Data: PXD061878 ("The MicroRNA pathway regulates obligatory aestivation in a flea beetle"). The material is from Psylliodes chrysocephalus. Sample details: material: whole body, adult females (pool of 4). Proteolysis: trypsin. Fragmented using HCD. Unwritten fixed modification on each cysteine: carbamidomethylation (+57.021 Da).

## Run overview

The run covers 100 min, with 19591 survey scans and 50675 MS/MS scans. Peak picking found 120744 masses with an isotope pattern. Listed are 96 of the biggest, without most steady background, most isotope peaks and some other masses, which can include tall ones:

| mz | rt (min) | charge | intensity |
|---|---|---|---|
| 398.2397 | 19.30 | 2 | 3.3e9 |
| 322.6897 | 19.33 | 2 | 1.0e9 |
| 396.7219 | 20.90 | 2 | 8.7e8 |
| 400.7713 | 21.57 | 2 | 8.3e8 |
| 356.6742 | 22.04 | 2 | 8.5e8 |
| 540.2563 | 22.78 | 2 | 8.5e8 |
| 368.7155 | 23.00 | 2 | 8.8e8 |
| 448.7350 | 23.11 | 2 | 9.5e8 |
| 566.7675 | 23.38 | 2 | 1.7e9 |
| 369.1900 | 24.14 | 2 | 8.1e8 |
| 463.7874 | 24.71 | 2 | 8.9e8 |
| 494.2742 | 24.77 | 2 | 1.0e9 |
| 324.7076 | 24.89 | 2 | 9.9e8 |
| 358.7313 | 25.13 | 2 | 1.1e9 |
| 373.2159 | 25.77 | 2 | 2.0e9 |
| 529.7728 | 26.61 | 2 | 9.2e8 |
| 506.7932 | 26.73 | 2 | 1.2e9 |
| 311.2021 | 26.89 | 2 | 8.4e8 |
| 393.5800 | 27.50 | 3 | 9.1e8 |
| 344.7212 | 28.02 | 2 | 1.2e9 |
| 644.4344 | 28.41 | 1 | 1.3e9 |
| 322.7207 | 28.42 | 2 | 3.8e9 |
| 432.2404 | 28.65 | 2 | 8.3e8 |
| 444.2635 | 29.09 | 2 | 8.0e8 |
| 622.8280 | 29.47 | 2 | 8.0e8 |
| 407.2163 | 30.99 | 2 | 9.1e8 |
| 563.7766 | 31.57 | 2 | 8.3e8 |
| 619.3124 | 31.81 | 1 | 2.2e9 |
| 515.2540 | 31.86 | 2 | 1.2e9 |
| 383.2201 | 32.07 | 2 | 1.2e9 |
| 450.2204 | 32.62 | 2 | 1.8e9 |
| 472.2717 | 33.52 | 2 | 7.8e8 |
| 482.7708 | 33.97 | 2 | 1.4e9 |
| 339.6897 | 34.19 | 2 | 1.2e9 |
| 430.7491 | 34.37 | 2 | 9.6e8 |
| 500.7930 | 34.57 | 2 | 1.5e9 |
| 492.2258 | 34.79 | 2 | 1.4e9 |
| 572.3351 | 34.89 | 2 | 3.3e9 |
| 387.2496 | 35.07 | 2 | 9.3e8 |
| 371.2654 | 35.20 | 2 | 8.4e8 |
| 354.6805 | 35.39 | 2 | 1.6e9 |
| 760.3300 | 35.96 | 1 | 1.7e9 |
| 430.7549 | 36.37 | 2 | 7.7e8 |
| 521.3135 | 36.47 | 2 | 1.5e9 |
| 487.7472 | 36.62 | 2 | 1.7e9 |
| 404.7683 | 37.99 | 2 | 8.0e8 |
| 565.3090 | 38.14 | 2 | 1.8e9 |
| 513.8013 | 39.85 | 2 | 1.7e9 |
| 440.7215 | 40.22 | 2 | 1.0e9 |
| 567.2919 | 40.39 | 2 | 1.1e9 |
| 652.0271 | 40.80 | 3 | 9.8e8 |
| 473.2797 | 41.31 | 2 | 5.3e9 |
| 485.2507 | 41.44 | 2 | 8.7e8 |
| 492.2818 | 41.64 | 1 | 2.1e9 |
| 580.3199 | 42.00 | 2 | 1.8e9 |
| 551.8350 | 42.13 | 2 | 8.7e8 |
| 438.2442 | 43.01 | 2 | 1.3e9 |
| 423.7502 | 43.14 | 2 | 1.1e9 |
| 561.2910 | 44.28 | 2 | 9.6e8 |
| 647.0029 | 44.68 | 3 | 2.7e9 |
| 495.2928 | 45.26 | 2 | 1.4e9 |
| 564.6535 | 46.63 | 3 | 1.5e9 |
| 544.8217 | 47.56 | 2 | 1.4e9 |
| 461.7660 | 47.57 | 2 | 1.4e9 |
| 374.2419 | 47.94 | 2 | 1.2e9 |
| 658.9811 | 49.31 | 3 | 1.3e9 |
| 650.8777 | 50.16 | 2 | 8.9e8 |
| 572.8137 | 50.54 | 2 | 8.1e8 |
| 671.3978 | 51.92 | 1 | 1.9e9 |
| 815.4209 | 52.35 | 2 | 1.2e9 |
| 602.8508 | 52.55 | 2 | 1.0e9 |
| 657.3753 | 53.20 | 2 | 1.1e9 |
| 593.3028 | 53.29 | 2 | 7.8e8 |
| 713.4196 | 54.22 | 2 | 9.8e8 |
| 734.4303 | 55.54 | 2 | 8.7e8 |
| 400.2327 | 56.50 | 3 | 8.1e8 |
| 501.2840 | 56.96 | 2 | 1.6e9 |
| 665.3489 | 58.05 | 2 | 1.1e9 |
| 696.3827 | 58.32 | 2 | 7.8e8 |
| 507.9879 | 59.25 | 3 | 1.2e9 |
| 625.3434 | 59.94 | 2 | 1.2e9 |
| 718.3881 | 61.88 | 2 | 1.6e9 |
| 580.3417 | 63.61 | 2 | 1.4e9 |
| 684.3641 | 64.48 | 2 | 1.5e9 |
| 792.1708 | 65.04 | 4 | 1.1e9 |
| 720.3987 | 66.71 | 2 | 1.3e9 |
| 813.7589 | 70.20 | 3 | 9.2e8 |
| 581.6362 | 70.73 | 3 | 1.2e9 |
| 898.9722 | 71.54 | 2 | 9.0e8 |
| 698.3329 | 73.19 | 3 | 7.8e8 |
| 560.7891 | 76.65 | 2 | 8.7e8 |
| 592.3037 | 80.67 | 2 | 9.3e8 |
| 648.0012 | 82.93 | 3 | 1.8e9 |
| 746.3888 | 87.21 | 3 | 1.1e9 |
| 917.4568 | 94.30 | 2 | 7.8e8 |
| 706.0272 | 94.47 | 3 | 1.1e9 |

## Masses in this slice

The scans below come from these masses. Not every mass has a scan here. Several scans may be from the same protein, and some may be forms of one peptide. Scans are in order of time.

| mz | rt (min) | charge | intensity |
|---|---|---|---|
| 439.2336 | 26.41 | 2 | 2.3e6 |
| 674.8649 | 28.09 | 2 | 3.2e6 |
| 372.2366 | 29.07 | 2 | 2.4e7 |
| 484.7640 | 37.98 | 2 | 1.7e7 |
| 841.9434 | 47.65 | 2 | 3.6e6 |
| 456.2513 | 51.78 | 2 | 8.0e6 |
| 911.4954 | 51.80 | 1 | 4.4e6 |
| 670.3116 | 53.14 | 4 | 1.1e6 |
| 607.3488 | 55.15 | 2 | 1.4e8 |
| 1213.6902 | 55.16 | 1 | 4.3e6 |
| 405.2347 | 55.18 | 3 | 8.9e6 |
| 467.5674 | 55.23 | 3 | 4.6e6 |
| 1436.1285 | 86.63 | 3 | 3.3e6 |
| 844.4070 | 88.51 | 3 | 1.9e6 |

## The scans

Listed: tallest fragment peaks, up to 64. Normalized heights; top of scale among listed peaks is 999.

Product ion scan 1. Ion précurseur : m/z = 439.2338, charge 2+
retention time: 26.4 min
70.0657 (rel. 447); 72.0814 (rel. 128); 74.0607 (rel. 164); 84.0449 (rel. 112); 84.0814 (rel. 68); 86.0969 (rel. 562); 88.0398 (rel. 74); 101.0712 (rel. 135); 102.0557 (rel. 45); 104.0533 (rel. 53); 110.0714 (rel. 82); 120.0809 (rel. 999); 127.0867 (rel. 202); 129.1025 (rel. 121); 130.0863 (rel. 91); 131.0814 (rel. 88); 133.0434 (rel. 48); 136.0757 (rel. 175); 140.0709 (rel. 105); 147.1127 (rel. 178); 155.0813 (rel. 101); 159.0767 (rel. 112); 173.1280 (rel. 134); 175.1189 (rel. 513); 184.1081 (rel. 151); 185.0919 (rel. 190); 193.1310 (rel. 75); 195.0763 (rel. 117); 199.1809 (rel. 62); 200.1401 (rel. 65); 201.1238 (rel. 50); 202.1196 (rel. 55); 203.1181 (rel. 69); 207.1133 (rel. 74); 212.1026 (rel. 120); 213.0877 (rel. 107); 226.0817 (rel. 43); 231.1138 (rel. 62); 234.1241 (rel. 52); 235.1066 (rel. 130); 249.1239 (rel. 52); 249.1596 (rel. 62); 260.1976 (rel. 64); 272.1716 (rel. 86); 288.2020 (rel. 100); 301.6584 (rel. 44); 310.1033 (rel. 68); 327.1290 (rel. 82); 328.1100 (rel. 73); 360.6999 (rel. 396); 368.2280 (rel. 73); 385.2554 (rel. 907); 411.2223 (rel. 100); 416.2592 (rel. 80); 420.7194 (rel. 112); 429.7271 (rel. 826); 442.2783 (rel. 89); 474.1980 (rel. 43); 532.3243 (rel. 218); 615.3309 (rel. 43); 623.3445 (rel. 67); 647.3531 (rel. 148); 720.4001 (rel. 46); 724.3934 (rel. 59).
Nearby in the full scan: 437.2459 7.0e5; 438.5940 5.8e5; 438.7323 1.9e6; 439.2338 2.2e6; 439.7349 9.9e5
Best candidate: QTDFPLR at M+1
Match probability: 0.90
Matched peaks: F immonium 120.0809; y3 385.2554; precursor-H2O^2+ 429.7271; L/I immonium 86.0969; y1 175.1189; P immonium 70.0657; y4 532.3243; T immonium 74.0607; y5 647.3531; a1 101.0712; b2-H2O 212.1026; Q-NH3 immonium 84.0449; b2-NH3 213.0877; y2 288.2020; b3-H2O 327.1290; D immonium 88.0398; b3-NH3 328.1100; y3-NH3 368.2280; a2 202.1196; b4-H2O 474.1980

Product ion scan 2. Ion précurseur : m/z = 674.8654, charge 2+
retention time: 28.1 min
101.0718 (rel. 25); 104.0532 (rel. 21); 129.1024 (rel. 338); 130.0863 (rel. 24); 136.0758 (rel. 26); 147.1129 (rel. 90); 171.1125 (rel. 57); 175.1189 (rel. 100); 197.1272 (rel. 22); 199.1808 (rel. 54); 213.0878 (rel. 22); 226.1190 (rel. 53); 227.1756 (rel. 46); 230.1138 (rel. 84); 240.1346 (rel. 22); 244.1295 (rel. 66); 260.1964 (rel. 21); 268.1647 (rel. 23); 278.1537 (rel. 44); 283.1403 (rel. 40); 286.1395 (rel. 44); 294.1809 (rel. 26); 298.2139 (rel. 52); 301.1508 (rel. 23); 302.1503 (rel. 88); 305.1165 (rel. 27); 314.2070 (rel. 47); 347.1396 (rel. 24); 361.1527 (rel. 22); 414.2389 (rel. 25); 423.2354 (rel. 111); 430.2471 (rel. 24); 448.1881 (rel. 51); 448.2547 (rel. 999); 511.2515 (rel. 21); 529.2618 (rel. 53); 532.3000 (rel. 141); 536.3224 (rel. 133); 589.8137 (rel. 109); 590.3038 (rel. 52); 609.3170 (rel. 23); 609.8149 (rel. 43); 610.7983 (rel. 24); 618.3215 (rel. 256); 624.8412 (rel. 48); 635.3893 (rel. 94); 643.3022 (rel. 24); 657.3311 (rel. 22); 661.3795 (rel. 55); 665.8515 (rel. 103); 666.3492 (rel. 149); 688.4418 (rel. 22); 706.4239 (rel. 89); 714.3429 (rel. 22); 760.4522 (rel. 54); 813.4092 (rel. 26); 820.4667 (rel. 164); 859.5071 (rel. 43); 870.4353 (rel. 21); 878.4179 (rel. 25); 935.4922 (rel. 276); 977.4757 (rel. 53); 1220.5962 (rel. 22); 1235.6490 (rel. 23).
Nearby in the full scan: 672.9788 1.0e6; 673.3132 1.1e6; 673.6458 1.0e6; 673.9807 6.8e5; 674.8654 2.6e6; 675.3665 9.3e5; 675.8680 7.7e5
Best candidate: IGDKDNAVITFR
Match probability: 0.99
Matched peaks: y8 935.4922; y11^2+ 618.3215; y7 820.4667; precursor-NH3^2+ 666.3492; y9^2+ 532.3000; y4 536.3224; y3 423.2354; y10^2+ 589.8137; precursor-H2O^2+ 665.8515; y1 175.1189; y5 635.3893; y6 706.4239; int DK 244.1295; b2 171.1125; b5 529.2618; int VIT 314.2070; b3 286.1395; y11-NH3^2+ 609.8149; b8 813.4092; b4 414.2389; b6 643.3022; y11 1235.6490; int GDK 301.1508; y11-H2O^2+ 609.3170; b7 714.3429; b5-H2O 511.2515

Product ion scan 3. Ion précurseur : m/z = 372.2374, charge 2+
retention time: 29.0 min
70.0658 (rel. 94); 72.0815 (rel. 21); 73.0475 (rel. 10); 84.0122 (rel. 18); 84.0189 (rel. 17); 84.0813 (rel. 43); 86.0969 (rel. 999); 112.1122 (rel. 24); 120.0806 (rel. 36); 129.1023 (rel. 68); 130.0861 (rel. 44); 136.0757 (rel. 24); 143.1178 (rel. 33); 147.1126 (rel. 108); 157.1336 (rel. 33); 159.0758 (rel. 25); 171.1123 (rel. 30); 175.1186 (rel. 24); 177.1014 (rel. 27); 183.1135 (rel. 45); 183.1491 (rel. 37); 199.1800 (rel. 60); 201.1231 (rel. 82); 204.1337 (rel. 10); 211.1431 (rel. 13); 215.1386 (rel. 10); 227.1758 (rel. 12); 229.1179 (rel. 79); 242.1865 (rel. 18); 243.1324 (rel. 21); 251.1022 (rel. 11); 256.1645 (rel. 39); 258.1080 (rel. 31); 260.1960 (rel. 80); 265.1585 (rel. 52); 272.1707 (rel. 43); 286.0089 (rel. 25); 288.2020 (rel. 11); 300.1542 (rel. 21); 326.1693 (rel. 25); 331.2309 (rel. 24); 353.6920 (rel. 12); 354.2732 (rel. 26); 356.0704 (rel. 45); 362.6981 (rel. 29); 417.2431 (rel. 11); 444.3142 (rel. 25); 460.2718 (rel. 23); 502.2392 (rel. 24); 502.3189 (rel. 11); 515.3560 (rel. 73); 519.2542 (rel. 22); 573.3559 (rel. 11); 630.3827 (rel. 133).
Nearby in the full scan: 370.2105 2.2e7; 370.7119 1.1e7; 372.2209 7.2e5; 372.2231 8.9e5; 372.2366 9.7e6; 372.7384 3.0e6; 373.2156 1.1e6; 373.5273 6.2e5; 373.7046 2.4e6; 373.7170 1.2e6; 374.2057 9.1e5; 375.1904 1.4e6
Best candidate: LDAALLK
Match probability: 0.75
Matched peaks: L/I immonium 86.0969; y6 630.3827; y1 147.1126; a2 201.1231; y2 260.1960; b2 229.1179; y5 515.3560; y1-H2O 129.1023; int LL-CO 199.1800; y1-NH3 130.0861; K-NH3 immonium 84.0813; int AAL 256.1645; int DAA 258.1080; y4 444.3142; b3 300.1542; y2-H2O 242.1865; int LL 227.1758

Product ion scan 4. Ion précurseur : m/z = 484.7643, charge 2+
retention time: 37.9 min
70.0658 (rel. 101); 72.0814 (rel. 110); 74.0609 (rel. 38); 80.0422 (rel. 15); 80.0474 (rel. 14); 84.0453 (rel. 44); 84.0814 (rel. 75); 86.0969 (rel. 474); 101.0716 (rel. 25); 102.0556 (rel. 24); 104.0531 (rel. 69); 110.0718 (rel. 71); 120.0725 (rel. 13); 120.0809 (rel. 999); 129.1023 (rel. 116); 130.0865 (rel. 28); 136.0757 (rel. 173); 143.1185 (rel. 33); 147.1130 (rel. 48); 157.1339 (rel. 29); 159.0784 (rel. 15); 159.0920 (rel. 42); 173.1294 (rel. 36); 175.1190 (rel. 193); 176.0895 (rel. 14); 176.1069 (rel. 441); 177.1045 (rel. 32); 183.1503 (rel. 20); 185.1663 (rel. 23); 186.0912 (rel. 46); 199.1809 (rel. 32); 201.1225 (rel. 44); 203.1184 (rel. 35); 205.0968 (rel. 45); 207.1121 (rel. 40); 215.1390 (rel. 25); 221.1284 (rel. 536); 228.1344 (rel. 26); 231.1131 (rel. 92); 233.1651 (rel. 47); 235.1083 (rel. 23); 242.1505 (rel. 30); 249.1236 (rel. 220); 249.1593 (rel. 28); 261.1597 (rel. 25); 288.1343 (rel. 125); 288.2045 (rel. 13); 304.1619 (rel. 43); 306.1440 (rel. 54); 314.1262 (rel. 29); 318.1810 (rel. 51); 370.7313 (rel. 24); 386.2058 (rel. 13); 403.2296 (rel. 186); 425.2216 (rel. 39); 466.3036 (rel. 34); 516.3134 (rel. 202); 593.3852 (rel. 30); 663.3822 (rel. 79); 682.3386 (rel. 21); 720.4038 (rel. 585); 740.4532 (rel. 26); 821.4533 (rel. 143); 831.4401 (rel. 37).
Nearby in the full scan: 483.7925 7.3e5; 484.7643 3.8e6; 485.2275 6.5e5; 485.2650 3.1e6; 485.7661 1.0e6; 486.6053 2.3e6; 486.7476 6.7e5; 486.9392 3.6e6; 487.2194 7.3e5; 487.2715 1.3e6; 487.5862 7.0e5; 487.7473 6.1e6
Best candidate: unidentified

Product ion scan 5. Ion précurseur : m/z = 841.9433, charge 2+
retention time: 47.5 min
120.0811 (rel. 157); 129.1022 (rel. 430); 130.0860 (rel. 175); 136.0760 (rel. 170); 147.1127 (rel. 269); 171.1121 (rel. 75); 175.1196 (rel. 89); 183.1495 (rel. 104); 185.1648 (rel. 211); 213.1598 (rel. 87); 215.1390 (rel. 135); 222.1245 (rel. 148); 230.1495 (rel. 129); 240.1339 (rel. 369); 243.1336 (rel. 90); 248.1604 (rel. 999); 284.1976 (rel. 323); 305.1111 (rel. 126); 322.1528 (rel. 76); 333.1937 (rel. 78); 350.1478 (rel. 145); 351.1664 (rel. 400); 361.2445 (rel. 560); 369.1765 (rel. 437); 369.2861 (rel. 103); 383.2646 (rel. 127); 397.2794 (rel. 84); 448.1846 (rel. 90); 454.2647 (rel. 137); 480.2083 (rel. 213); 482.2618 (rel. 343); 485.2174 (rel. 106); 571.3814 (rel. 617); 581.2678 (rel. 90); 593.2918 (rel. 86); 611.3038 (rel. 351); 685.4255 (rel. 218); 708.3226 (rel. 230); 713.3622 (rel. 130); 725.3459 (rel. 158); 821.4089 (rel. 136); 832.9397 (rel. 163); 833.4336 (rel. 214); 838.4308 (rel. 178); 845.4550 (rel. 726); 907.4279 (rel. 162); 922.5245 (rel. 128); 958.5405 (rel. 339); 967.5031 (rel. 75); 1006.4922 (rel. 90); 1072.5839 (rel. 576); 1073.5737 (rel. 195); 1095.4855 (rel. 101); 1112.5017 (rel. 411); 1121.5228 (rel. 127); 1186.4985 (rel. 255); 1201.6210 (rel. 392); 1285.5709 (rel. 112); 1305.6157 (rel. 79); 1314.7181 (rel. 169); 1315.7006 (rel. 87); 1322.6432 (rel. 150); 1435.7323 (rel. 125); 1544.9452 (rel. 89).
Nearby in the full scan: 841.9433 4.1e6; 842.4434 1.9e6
Best candidate: (pyro)-QKELENICNPIITK
Match probability: 0.99
Matched peaks: y2 248.1604; y7 845.4550; y5 571.3814; y9 1072.5839; y3 361.2445; b3 369.1765; y1-H2O 129.1022; b9 1112.5017; b3-H2O 351.1664; y10 1201.6210; b2 240.1339; b5 611.3038; b4 482.2618; y8 958.5405; y1 147.1127; b6-NH3 708.3226; y6 685.4255; precursor-NH3^2+ 833.4336; b7 838.4308; y1-NH3 130.0860; y11 1314.7181; precursor-H2O^2+ 832.9397; b6 725.3459; b11 1322.6432; b2-H2O 222.1245; a4 454.2647; b7-NH3 821.4089; int IT 215.1390; y2-H2O 230.1495; b12 1435.7323; int ICNP 485.2174; b9-NH3 1095.4855; int EL 243.1336; b5-H2O 593.2918; b11-NH3 1305.6157

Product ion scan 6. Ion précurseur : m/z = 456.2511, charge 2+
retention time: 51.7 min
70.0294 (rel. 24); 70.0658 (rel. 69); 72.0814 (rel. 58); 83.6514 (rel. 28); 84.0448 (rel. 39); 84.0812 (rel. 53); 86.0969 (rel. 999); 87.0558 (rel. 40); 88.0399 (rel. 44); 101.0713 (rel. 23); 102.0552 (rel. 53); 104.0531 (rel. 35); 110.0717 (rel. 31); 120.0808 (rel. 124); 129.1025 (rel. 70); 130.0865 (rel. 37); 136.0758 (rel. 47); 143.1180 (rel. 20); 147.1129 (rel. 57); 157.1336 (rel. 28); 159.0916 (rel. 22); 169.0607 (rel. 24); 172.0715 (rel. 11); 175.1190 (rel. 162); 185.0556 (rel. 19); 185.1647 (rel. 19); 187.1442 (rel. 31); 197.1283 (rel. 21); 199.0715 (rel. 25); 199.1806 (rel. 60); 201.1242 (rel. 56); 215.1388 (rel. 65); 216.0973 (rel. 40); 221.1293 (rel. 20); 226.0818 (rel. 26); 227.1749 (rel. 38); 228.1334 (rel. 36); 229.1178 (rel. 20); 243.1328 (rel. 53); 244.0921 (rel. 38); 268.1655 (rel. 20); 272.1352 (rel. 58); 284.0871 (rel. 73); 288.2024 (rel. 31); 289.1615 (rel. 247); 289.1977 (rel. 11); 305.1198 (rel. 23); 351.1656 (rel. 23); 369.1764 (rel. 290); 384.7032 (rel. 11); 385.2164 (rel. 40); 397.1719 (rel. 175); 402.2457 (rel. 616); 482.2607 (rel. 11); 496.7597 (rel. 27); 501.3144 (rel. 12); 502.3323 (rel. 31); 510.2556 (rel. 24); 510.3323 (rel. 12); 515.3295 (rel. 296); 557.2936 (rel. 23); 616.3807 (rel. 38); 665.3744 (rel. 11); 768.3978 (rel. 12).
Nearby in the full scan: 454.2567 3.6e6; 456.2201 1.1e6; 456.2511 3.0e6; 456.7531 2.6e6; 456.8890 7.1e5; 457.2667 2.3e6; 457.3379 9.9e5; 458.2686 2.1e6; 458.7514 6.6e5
Best candidate: (pyro)-QGDLLLNR
Match probability: 0.99
Matched peaks: L/I immonium 86.0969; y3 402.2457; y4 515.3295; a4 369.1764; y2 289.1615; b4 397.1719; y1 175.1190; b3 284.0871; int LL-CO 199.1806; y2-NH3 272.1352; int DL-CO 201.1242; D immonium 88.0399; N immonium 87.0558; y3-NH3 385.2164; a1 84.0448; int LL 227.1749; int LN 228.1334; b2 169.0607; b5 510.2556; Q immonium 101.0713; int DL 229.1178; a5 482.2607

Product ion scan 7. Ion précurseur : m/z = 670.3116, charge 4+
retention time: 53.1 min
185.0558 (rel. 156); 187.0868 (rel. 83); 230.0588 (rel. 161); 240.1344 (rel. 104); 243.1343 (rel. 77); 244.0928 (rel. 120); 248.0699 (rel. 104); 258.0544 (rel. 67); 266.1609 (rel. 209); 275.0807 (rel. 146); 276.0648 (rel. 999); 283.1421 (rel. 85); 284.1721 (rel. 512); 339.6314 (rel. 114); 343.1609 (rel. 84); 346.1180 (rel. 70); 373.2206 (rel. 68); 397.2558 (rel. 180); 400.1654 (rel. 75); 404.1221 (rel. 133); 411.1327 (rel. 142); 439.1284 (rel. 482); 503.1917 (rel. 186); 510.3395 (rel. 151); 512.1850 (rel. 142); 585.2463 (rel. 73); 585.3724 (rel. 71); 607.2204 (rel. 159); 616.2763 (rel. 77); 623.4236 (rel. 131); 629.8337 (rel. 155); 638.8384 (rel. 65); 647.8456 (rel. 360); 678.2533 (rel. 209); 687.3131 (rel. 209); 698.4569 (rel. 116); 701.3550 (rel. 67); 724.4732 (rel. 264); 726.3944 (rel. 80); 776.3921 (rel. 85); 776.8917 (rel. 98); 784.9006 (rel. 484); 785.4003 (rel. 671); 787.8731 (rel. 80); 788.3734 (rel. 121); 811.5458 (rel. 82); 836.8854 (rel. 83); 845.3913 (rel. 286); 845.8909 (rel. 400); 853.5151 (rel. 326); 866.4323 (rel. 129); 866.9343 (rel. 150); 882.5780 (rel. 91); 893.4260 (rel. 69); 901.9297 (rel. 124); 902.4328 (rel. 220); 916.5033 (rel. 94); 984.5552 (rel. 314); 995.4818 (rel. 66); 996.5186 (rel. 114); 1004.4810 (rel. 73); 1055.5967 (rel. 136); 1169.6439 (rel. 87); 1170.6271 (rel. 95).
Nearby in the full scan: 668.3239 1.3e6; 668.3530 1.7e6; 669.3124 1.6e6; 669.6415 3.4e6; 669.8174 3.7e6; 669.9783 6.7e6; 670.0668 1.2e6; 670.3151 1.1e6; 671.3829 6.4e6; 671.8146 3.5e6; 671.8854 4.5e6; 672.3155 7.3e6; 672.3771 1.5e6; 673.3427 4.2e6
Best candidate: CNEVIAWLDAN(deam)QLADKEEYEHK at M+2
Match probability: 0.55
Competing matches: CNEVIAWLDANQLADKEEYEHK at M+3, 0.20; CNEVIAWLDANQ(deam)LADKEEYEHK at M+2, 0.15
Deamidation and a 13C precursor both add about 1 Da.
Matched peaks for the leading candidate: y2 284.1721; y14^2+ 845.8909; y15^2+ 902.4328; y2-H2O 266.1609; b6 687.3131; b4 503.1917; b2 275.0807; b3 404.1221; y13^2+ 788.3734; int NEV 343.1609; y14-H2O^2+ 836.8854; b5 616.2763; y15-H2O^2+ 893.4260; b2-NH3 258.0544; y16^2+ 995.4818

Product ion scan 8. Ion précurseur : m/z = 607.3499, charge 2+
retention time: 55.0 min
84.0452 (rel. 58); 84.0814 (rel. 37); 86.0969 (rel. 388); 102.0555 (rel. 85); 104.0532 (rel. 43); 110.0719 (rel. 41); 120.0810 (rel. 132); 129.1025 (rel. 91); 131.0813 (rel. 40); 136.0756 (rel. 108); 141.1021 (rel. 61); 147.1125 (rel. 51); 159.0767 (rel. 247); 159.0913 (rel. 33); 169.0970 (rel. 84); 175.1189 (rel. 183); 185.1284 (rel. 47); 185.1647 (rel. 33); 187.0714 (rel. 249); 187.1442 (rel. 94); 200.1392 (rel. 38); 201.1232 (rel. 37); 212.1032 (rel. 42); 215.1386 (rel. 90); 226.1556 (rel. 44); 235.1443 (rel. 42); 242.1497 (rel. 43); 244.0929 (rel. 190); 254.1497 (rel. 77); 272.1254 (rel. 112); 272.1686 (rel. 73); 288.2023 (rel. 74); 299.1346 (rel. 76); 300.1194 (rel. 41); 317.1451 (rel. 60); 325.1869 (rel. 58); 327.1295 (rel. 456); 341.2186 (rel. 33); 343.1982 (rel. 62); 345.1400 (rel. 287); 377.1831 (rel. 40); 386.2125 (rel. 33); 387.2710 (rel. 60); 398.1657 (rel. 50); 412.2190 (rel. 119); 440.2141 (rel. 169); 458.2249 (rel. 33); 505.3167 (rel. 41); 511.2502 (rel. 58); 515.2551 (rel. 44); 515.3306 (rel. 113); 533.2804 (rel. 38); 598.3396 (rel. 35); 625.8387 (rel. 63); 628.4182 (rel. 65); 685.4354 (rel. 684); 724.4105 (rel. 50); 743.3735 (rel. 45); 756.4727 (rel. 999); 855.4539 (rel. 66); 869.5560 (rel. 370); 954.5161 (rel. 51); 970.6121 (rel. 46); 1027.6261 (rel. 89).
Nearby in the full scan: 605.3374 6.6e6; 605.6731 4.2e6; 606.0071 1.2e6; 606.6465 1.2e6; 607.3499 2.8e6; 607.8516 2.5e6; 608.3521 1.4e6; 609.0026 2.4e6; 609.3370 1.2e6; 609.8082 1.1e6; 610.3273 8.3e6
Best candidate: DAGTIAGLQVLR
Match probability: 0.99
Matched peaks: y7 756.4727; y6 685.4354; b4-H2O 327.1295; L/I immonium 86.0969; y8 869.5560; b4 345.1400; b2 187.0714; a2 159.0767; b3 244.0929; y1 175.1189; b5-H2O 440.2141; y4 515.3306; int TI-CO 187.1442; int TI 215.1386; y10 1027.6261; y2 288.2023; y5 628.4182; int AGTI 343.1982; a4 317.1451; y3 387.2710; Q-NH3 immonium 84.0452; b6-H2O 511.2502; int IA 185.1284; y9 970.6121; int LQ 242.1497; y10-H2O^2+ 505.3167; precursor-H2O^2+ 598.3396; int LQV 341.2186; b5 458.2249

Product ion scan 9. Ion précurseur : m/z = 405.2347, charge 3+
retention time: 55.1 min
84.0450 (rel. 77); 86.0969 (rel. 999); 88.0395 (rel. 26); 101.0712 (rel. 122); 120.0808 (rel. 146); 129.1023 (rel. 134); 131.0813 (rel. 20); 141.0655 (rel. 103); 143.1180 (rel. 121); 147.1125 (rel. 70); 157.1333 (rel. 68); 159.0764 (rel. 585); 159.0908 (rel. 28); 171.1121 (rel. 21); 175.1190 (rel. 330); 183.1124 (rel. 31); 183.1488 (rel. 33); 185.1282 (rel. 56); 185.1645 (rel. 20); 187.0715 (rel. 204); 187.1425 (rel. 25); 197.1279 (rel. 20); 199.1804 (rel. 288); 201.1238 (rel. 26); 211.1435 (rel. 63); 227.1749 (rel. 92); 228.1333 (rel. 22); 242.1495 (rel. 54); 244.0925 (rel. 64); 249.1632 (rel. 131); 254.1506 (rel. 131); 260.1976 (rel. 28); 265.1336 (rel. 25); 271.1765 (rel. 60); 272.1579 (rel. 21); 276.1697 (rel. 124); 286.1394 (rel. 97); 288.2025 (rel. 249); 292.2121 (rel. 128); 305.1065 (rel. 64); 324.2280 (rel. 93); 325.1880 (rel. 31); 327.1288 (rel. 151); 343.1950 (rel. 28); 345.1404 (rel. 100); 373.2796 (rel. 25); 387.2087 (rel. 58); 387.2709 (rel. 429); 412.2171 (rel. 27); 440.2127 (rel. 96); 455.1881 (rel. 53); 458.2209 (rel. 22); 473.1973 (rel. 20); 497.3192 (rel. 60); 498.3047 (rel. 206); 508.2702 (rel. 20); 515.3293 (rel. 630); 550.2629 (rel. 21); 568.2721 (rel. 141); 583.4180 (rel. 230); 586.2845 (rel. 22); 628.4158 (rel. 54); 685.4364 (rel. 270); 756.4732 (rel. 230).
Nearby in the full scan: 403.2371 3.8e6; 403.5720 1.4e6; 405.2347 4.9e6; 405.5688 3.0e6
Same neutral mass as scan 8, at another charge and at about the same time. Recurring here: that scan's b5, y1, y2, y3, y4, y5, y6 and y7.
Best candidate: DAGTIAGLQVLR
Match probability: 0.99
Matched peaks: L/I immonium 86.0969; y4 515.3293; a2 159.0764; y3 387.2709; y1 175.1190; y6 685.4364; y2 288.2025; y7 756.4732; y4-NH3 498.3047; b2 187.0715; b4-H2O 327.1288; b7-H2O 568.2721; int GTI-H2O 254.1506; Q immonium 101.0712; int GL-CO 143.1180; b4 345.1404; b5-H2O 440.2127; Q-NH3 immonium 84.0450; int IA-CO 157.1333; b3 244.0925; y4-H2O 497.3192; y2-NH3 271.1765; int IA 185.1282; y5 628.4158; int LQ 242.1495; int AGTI 343.1950; a1 88.0395; b7 586.2845; b5 458.2209; int QV 228.1333; int GTI 272.1579; int GL 171.1121

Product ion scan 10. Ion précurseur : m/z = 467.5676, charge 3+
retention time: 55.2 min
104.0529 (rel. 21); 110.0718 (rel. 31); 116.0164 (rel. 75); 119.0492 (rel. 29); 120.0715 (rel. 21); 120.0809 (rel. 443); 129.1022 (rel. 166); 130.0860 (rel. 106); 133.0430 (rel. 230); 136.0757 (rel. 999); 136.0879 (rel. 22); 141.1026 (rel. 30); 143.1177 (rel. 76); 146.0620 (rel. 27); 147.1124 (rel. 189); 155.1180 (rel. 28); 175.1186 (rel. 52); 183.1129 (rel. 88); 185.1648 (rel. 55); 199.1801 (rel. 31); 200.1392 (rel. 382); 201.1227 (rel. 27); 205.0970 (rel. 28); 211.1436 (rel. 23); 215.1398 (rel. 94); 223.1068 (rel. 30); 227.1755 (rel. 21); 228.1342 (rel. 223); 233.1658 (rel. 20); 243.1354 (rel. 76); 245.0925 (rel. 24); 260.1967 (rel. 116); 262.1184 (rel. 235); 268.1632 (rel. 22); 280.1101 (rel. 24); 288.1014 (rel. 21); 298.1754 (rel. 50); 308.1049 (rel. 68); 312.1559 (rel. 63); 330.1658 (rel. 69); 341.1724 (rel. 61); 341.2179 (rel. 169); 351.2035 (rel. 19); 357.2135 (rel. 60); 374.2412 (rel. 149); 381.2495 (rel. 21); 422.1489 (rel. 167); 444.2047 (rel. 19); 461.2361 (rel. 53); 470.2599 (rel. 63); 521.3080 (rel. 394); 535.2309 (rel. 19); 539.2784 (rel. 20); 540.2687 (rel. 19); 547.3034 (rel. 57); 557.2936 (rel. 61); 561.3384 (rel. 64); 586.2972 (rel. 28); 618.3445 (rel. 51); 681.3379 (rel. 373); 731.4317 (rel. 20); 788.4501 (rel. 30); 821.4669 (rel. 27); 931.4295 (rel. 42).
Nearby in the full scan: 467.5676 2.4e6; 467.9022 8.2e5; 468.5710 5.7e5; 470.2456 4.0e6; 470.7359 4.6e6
Best candidate: NLLESYCFNIK
Match probability: 0.99
Matched peaks: Y immonium 136.0757; F immonium 120.0809; y4 521.3080; a2 200.1392; y5 681.3379; int FN 262.1184; C(cam) immonium 133.0430; b2 228.1342; y1 147.1124; b3 341.2179; int CFN 422.1489; y1-H2O 129.1022; y3 374.2412; y2 260.1967; y1-NH3 130.0860; int LE-CO 215.1398; int LE 243.1354; int LES 330.1658; int CF 308.1049; b4 470.2599; int LES-H2O 312.1559; y5^2+ 341.1724; b5 557.2936; y3-NH3 357.2135; y7 931.4295; int LL-CO 199.1801; int CF-CO 280.1101; int LL 227.1755; b5-H2O 539.2784; b5-NH3 540.2687; int CFNI 535.2309

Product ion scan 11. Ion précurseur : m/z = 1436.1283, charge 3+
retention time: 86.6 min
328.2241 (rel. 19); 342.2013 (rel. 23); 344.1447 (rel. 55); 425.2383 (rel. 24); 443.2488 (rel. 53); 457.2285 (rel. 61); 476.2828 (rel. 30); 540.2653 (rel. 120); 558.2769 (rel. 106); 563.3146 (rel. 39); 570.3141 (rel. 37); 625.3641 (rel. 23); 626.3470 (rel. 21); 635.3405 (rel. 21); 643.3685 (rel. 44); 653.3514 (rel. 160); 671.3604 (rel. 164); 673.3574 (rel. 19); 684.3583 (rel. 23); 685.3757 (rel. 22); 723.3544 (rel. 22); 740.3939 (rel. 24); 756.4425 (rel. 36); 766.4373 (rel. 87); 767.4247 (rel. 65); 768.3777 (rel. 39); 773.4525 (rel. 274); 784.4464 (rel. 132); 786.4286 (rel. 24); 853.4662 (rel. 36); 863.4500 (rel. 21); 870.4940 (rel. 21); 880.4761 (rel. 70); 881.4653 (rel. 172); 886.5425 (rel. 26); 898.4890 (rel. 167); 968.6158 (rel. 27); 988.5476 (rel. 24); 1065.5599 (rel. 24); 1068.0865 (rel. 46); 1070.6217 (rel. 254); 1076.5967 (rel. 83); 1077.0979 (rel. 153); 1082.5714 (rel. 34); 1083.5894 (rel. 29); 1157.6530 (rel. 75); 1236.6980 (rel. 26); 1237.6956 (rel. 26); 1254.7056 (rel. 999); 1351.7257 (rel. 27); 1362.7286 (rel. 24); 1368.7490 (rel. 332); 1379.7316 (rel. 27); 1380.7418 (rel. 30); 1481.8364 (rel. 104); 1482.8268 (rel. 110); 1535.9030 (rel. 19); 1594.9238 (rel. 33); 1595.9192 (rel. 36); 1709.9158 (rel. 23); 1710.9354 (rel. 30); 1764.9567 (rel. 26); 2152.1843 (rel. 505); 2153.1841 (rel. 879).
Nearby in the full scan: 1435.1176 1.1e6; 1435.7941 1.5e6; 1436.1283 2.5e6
Best candidate: unassigned

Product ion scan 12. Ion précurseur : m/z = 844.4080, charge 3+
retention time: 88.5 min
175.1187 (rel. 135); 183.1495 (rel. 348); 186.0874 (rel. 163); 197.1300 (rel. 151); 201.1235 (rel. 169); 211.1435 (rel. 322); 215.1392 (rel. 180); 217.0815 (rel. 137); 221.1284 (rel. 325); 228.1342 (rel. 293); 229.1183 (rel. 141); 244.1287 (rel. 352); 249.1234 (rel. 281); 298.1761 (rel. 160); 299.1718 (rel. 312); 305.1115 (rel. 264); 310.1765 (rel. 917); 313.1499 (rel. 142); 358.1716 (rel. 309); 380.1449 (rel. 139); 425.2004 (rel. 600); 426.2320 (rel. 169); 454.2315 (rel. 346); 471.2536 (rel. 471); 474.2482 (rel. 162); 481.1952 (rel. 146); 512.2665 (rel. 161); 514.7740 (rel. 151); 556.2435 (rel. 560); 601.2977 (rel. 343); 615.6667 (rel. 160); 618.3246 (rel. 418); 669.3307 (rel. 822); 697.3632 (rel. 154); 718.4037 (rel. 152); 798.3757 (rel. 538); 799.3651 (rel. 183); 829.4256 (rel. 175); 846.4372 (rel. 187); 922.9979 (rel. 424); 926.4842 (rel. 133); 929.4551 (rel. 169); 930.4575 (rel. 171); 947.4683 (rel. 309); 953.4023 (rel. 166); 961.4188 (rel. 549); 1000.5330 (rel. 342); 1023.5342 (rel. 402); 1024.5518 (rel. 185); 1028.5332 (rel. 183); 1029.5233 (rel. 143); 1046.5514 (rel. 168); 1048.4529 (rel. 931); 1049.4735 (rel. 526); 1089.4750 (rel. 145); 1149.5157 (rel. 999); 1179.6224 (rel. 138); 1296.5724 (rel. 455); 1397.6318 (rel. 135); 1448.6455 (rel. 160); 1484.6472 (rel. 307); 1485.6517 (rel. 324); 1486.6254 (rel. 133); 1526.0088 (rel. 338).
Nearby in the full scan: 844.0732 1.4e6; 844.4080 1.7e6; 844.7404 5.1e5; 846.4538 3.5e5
Best candidate: TAANLFLDTVSTFTSYELMDYK at M+1
Match probability: 0.99
Matched peaks: y9 1149.5157; y8 1048.4529; y2 310.1765; y5 669.3307; y3 425.2004; y4 556.2435; y7 961.4188; y6 798.3757; b5 471.2536; y10 1296.5724; b6 618.3246; b3 244.1287; b5-NH3 454.2315; b6-NH3 601.2977; int TF-CO 221.1284; y12 isotope 1485.6517; int ANL 299.1718; b4 358.1716; b9 947.4683; y12 1484.6472; int NL 228.1342; int TF 249.1234; b8 846.4372; b10-H2O 1028.5332; b8-NH3 829.4256; b9-NH3 930.4575; int TV 201.1235; b9-H2O 929.4551; b10 1046.5514; int AN 186.0874; int TSYE 481.1952; b10-NH3 1029.5233; int LD 229.1183; int SYE 380.1449; int DT 217.0815; y11 1397.6318

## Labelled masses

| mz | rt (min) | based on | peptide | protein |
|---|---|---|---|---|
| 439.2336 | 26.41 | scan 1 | QTDFPLR at M+1 | RRM domain-containing protein (A0A9P0G9Z4) |
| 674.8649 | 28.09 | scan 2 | IGDKDNAVITFR | 26S proteasome non-ATPase regulatory subunit 6 (A0A9P0GLI5) |
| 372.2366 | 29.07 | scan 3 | LDAALLK (uncertain) | 26S proteasome non-ATPase regulatory subunit 6 (A0A9P0GLI5), if the peptide is right |
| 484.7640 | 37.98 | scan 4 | unlabelled | - |
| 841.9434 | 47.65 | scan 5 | (pyro)-QKELENICNPIITK | Heat shock 70 kDa protein cognate 4 (A0A9P0D3D0) |
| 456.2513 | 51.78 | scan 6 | (pyro)-QGDLLLNR | 26S proteasome non-ATPase regulatory subunit 6 (A0A9P0GLI5) |
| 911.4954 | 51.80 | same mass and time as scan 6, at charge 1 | (pyro)-QGDLLLNR | 26S proteasome non-ATPase regulatory subunit 6 (A0A9P0GLI5) |
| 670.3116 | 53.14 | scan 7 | CNEVIAWLDAN(deam)QLADKEEYEHK at M+2 (uncertain) | Heat shock 70 kDa protein cognate 4 (A0A9P0D3D0) |
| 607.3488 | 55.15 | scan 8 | DAGTIAGLQVLR | Heat shock 70 kDa protein cognate 4 (A0A9P0D3D0) |
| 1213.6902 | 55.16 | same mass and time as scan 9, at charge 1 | DAGTIAGLQVLR | Heat shock 70 kDa protein cognate 4 (A0A9P0D3D0) |
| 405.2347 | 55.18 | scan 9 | DAGTIAGLQVLR | Heat shock 70 kDa protein cognate 4 (A0A9P0D3D0) |
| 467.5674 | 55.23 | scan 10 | NLLESYCFNIK | Heat shock 70 kDa protein cognate 4 (A0A9P0D3D0) |
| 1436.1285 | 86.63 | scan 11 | unlabelled | - |
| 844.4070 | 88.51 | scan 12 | TAANLFLDTVSTFTSYELMDYK at M+1 | 26S proteasome non-ATPase regulatory subunit 6 (A0A9P0GLI5) |

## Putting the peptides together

- Scans 2, 6 and 12: 3 peptides of 26S proteasome non-ATPase regulatory subunit 6 (PSYICH_LOCUS15534, A0A9P0GLI5). These scans cover residues 114-125, 196-217 and 372-379 of its 389 residues. Scan 3 may belong here too.
- Scans 5, 7, 8, 9 and 10: 4 peptides of Heat shock 70 kDa protein cognate 4 (PSYICH_LOCUS11085, A0A9P0D3D0). These scans cover residues 161-172, 541-551 and 575-610 of its 650 residues.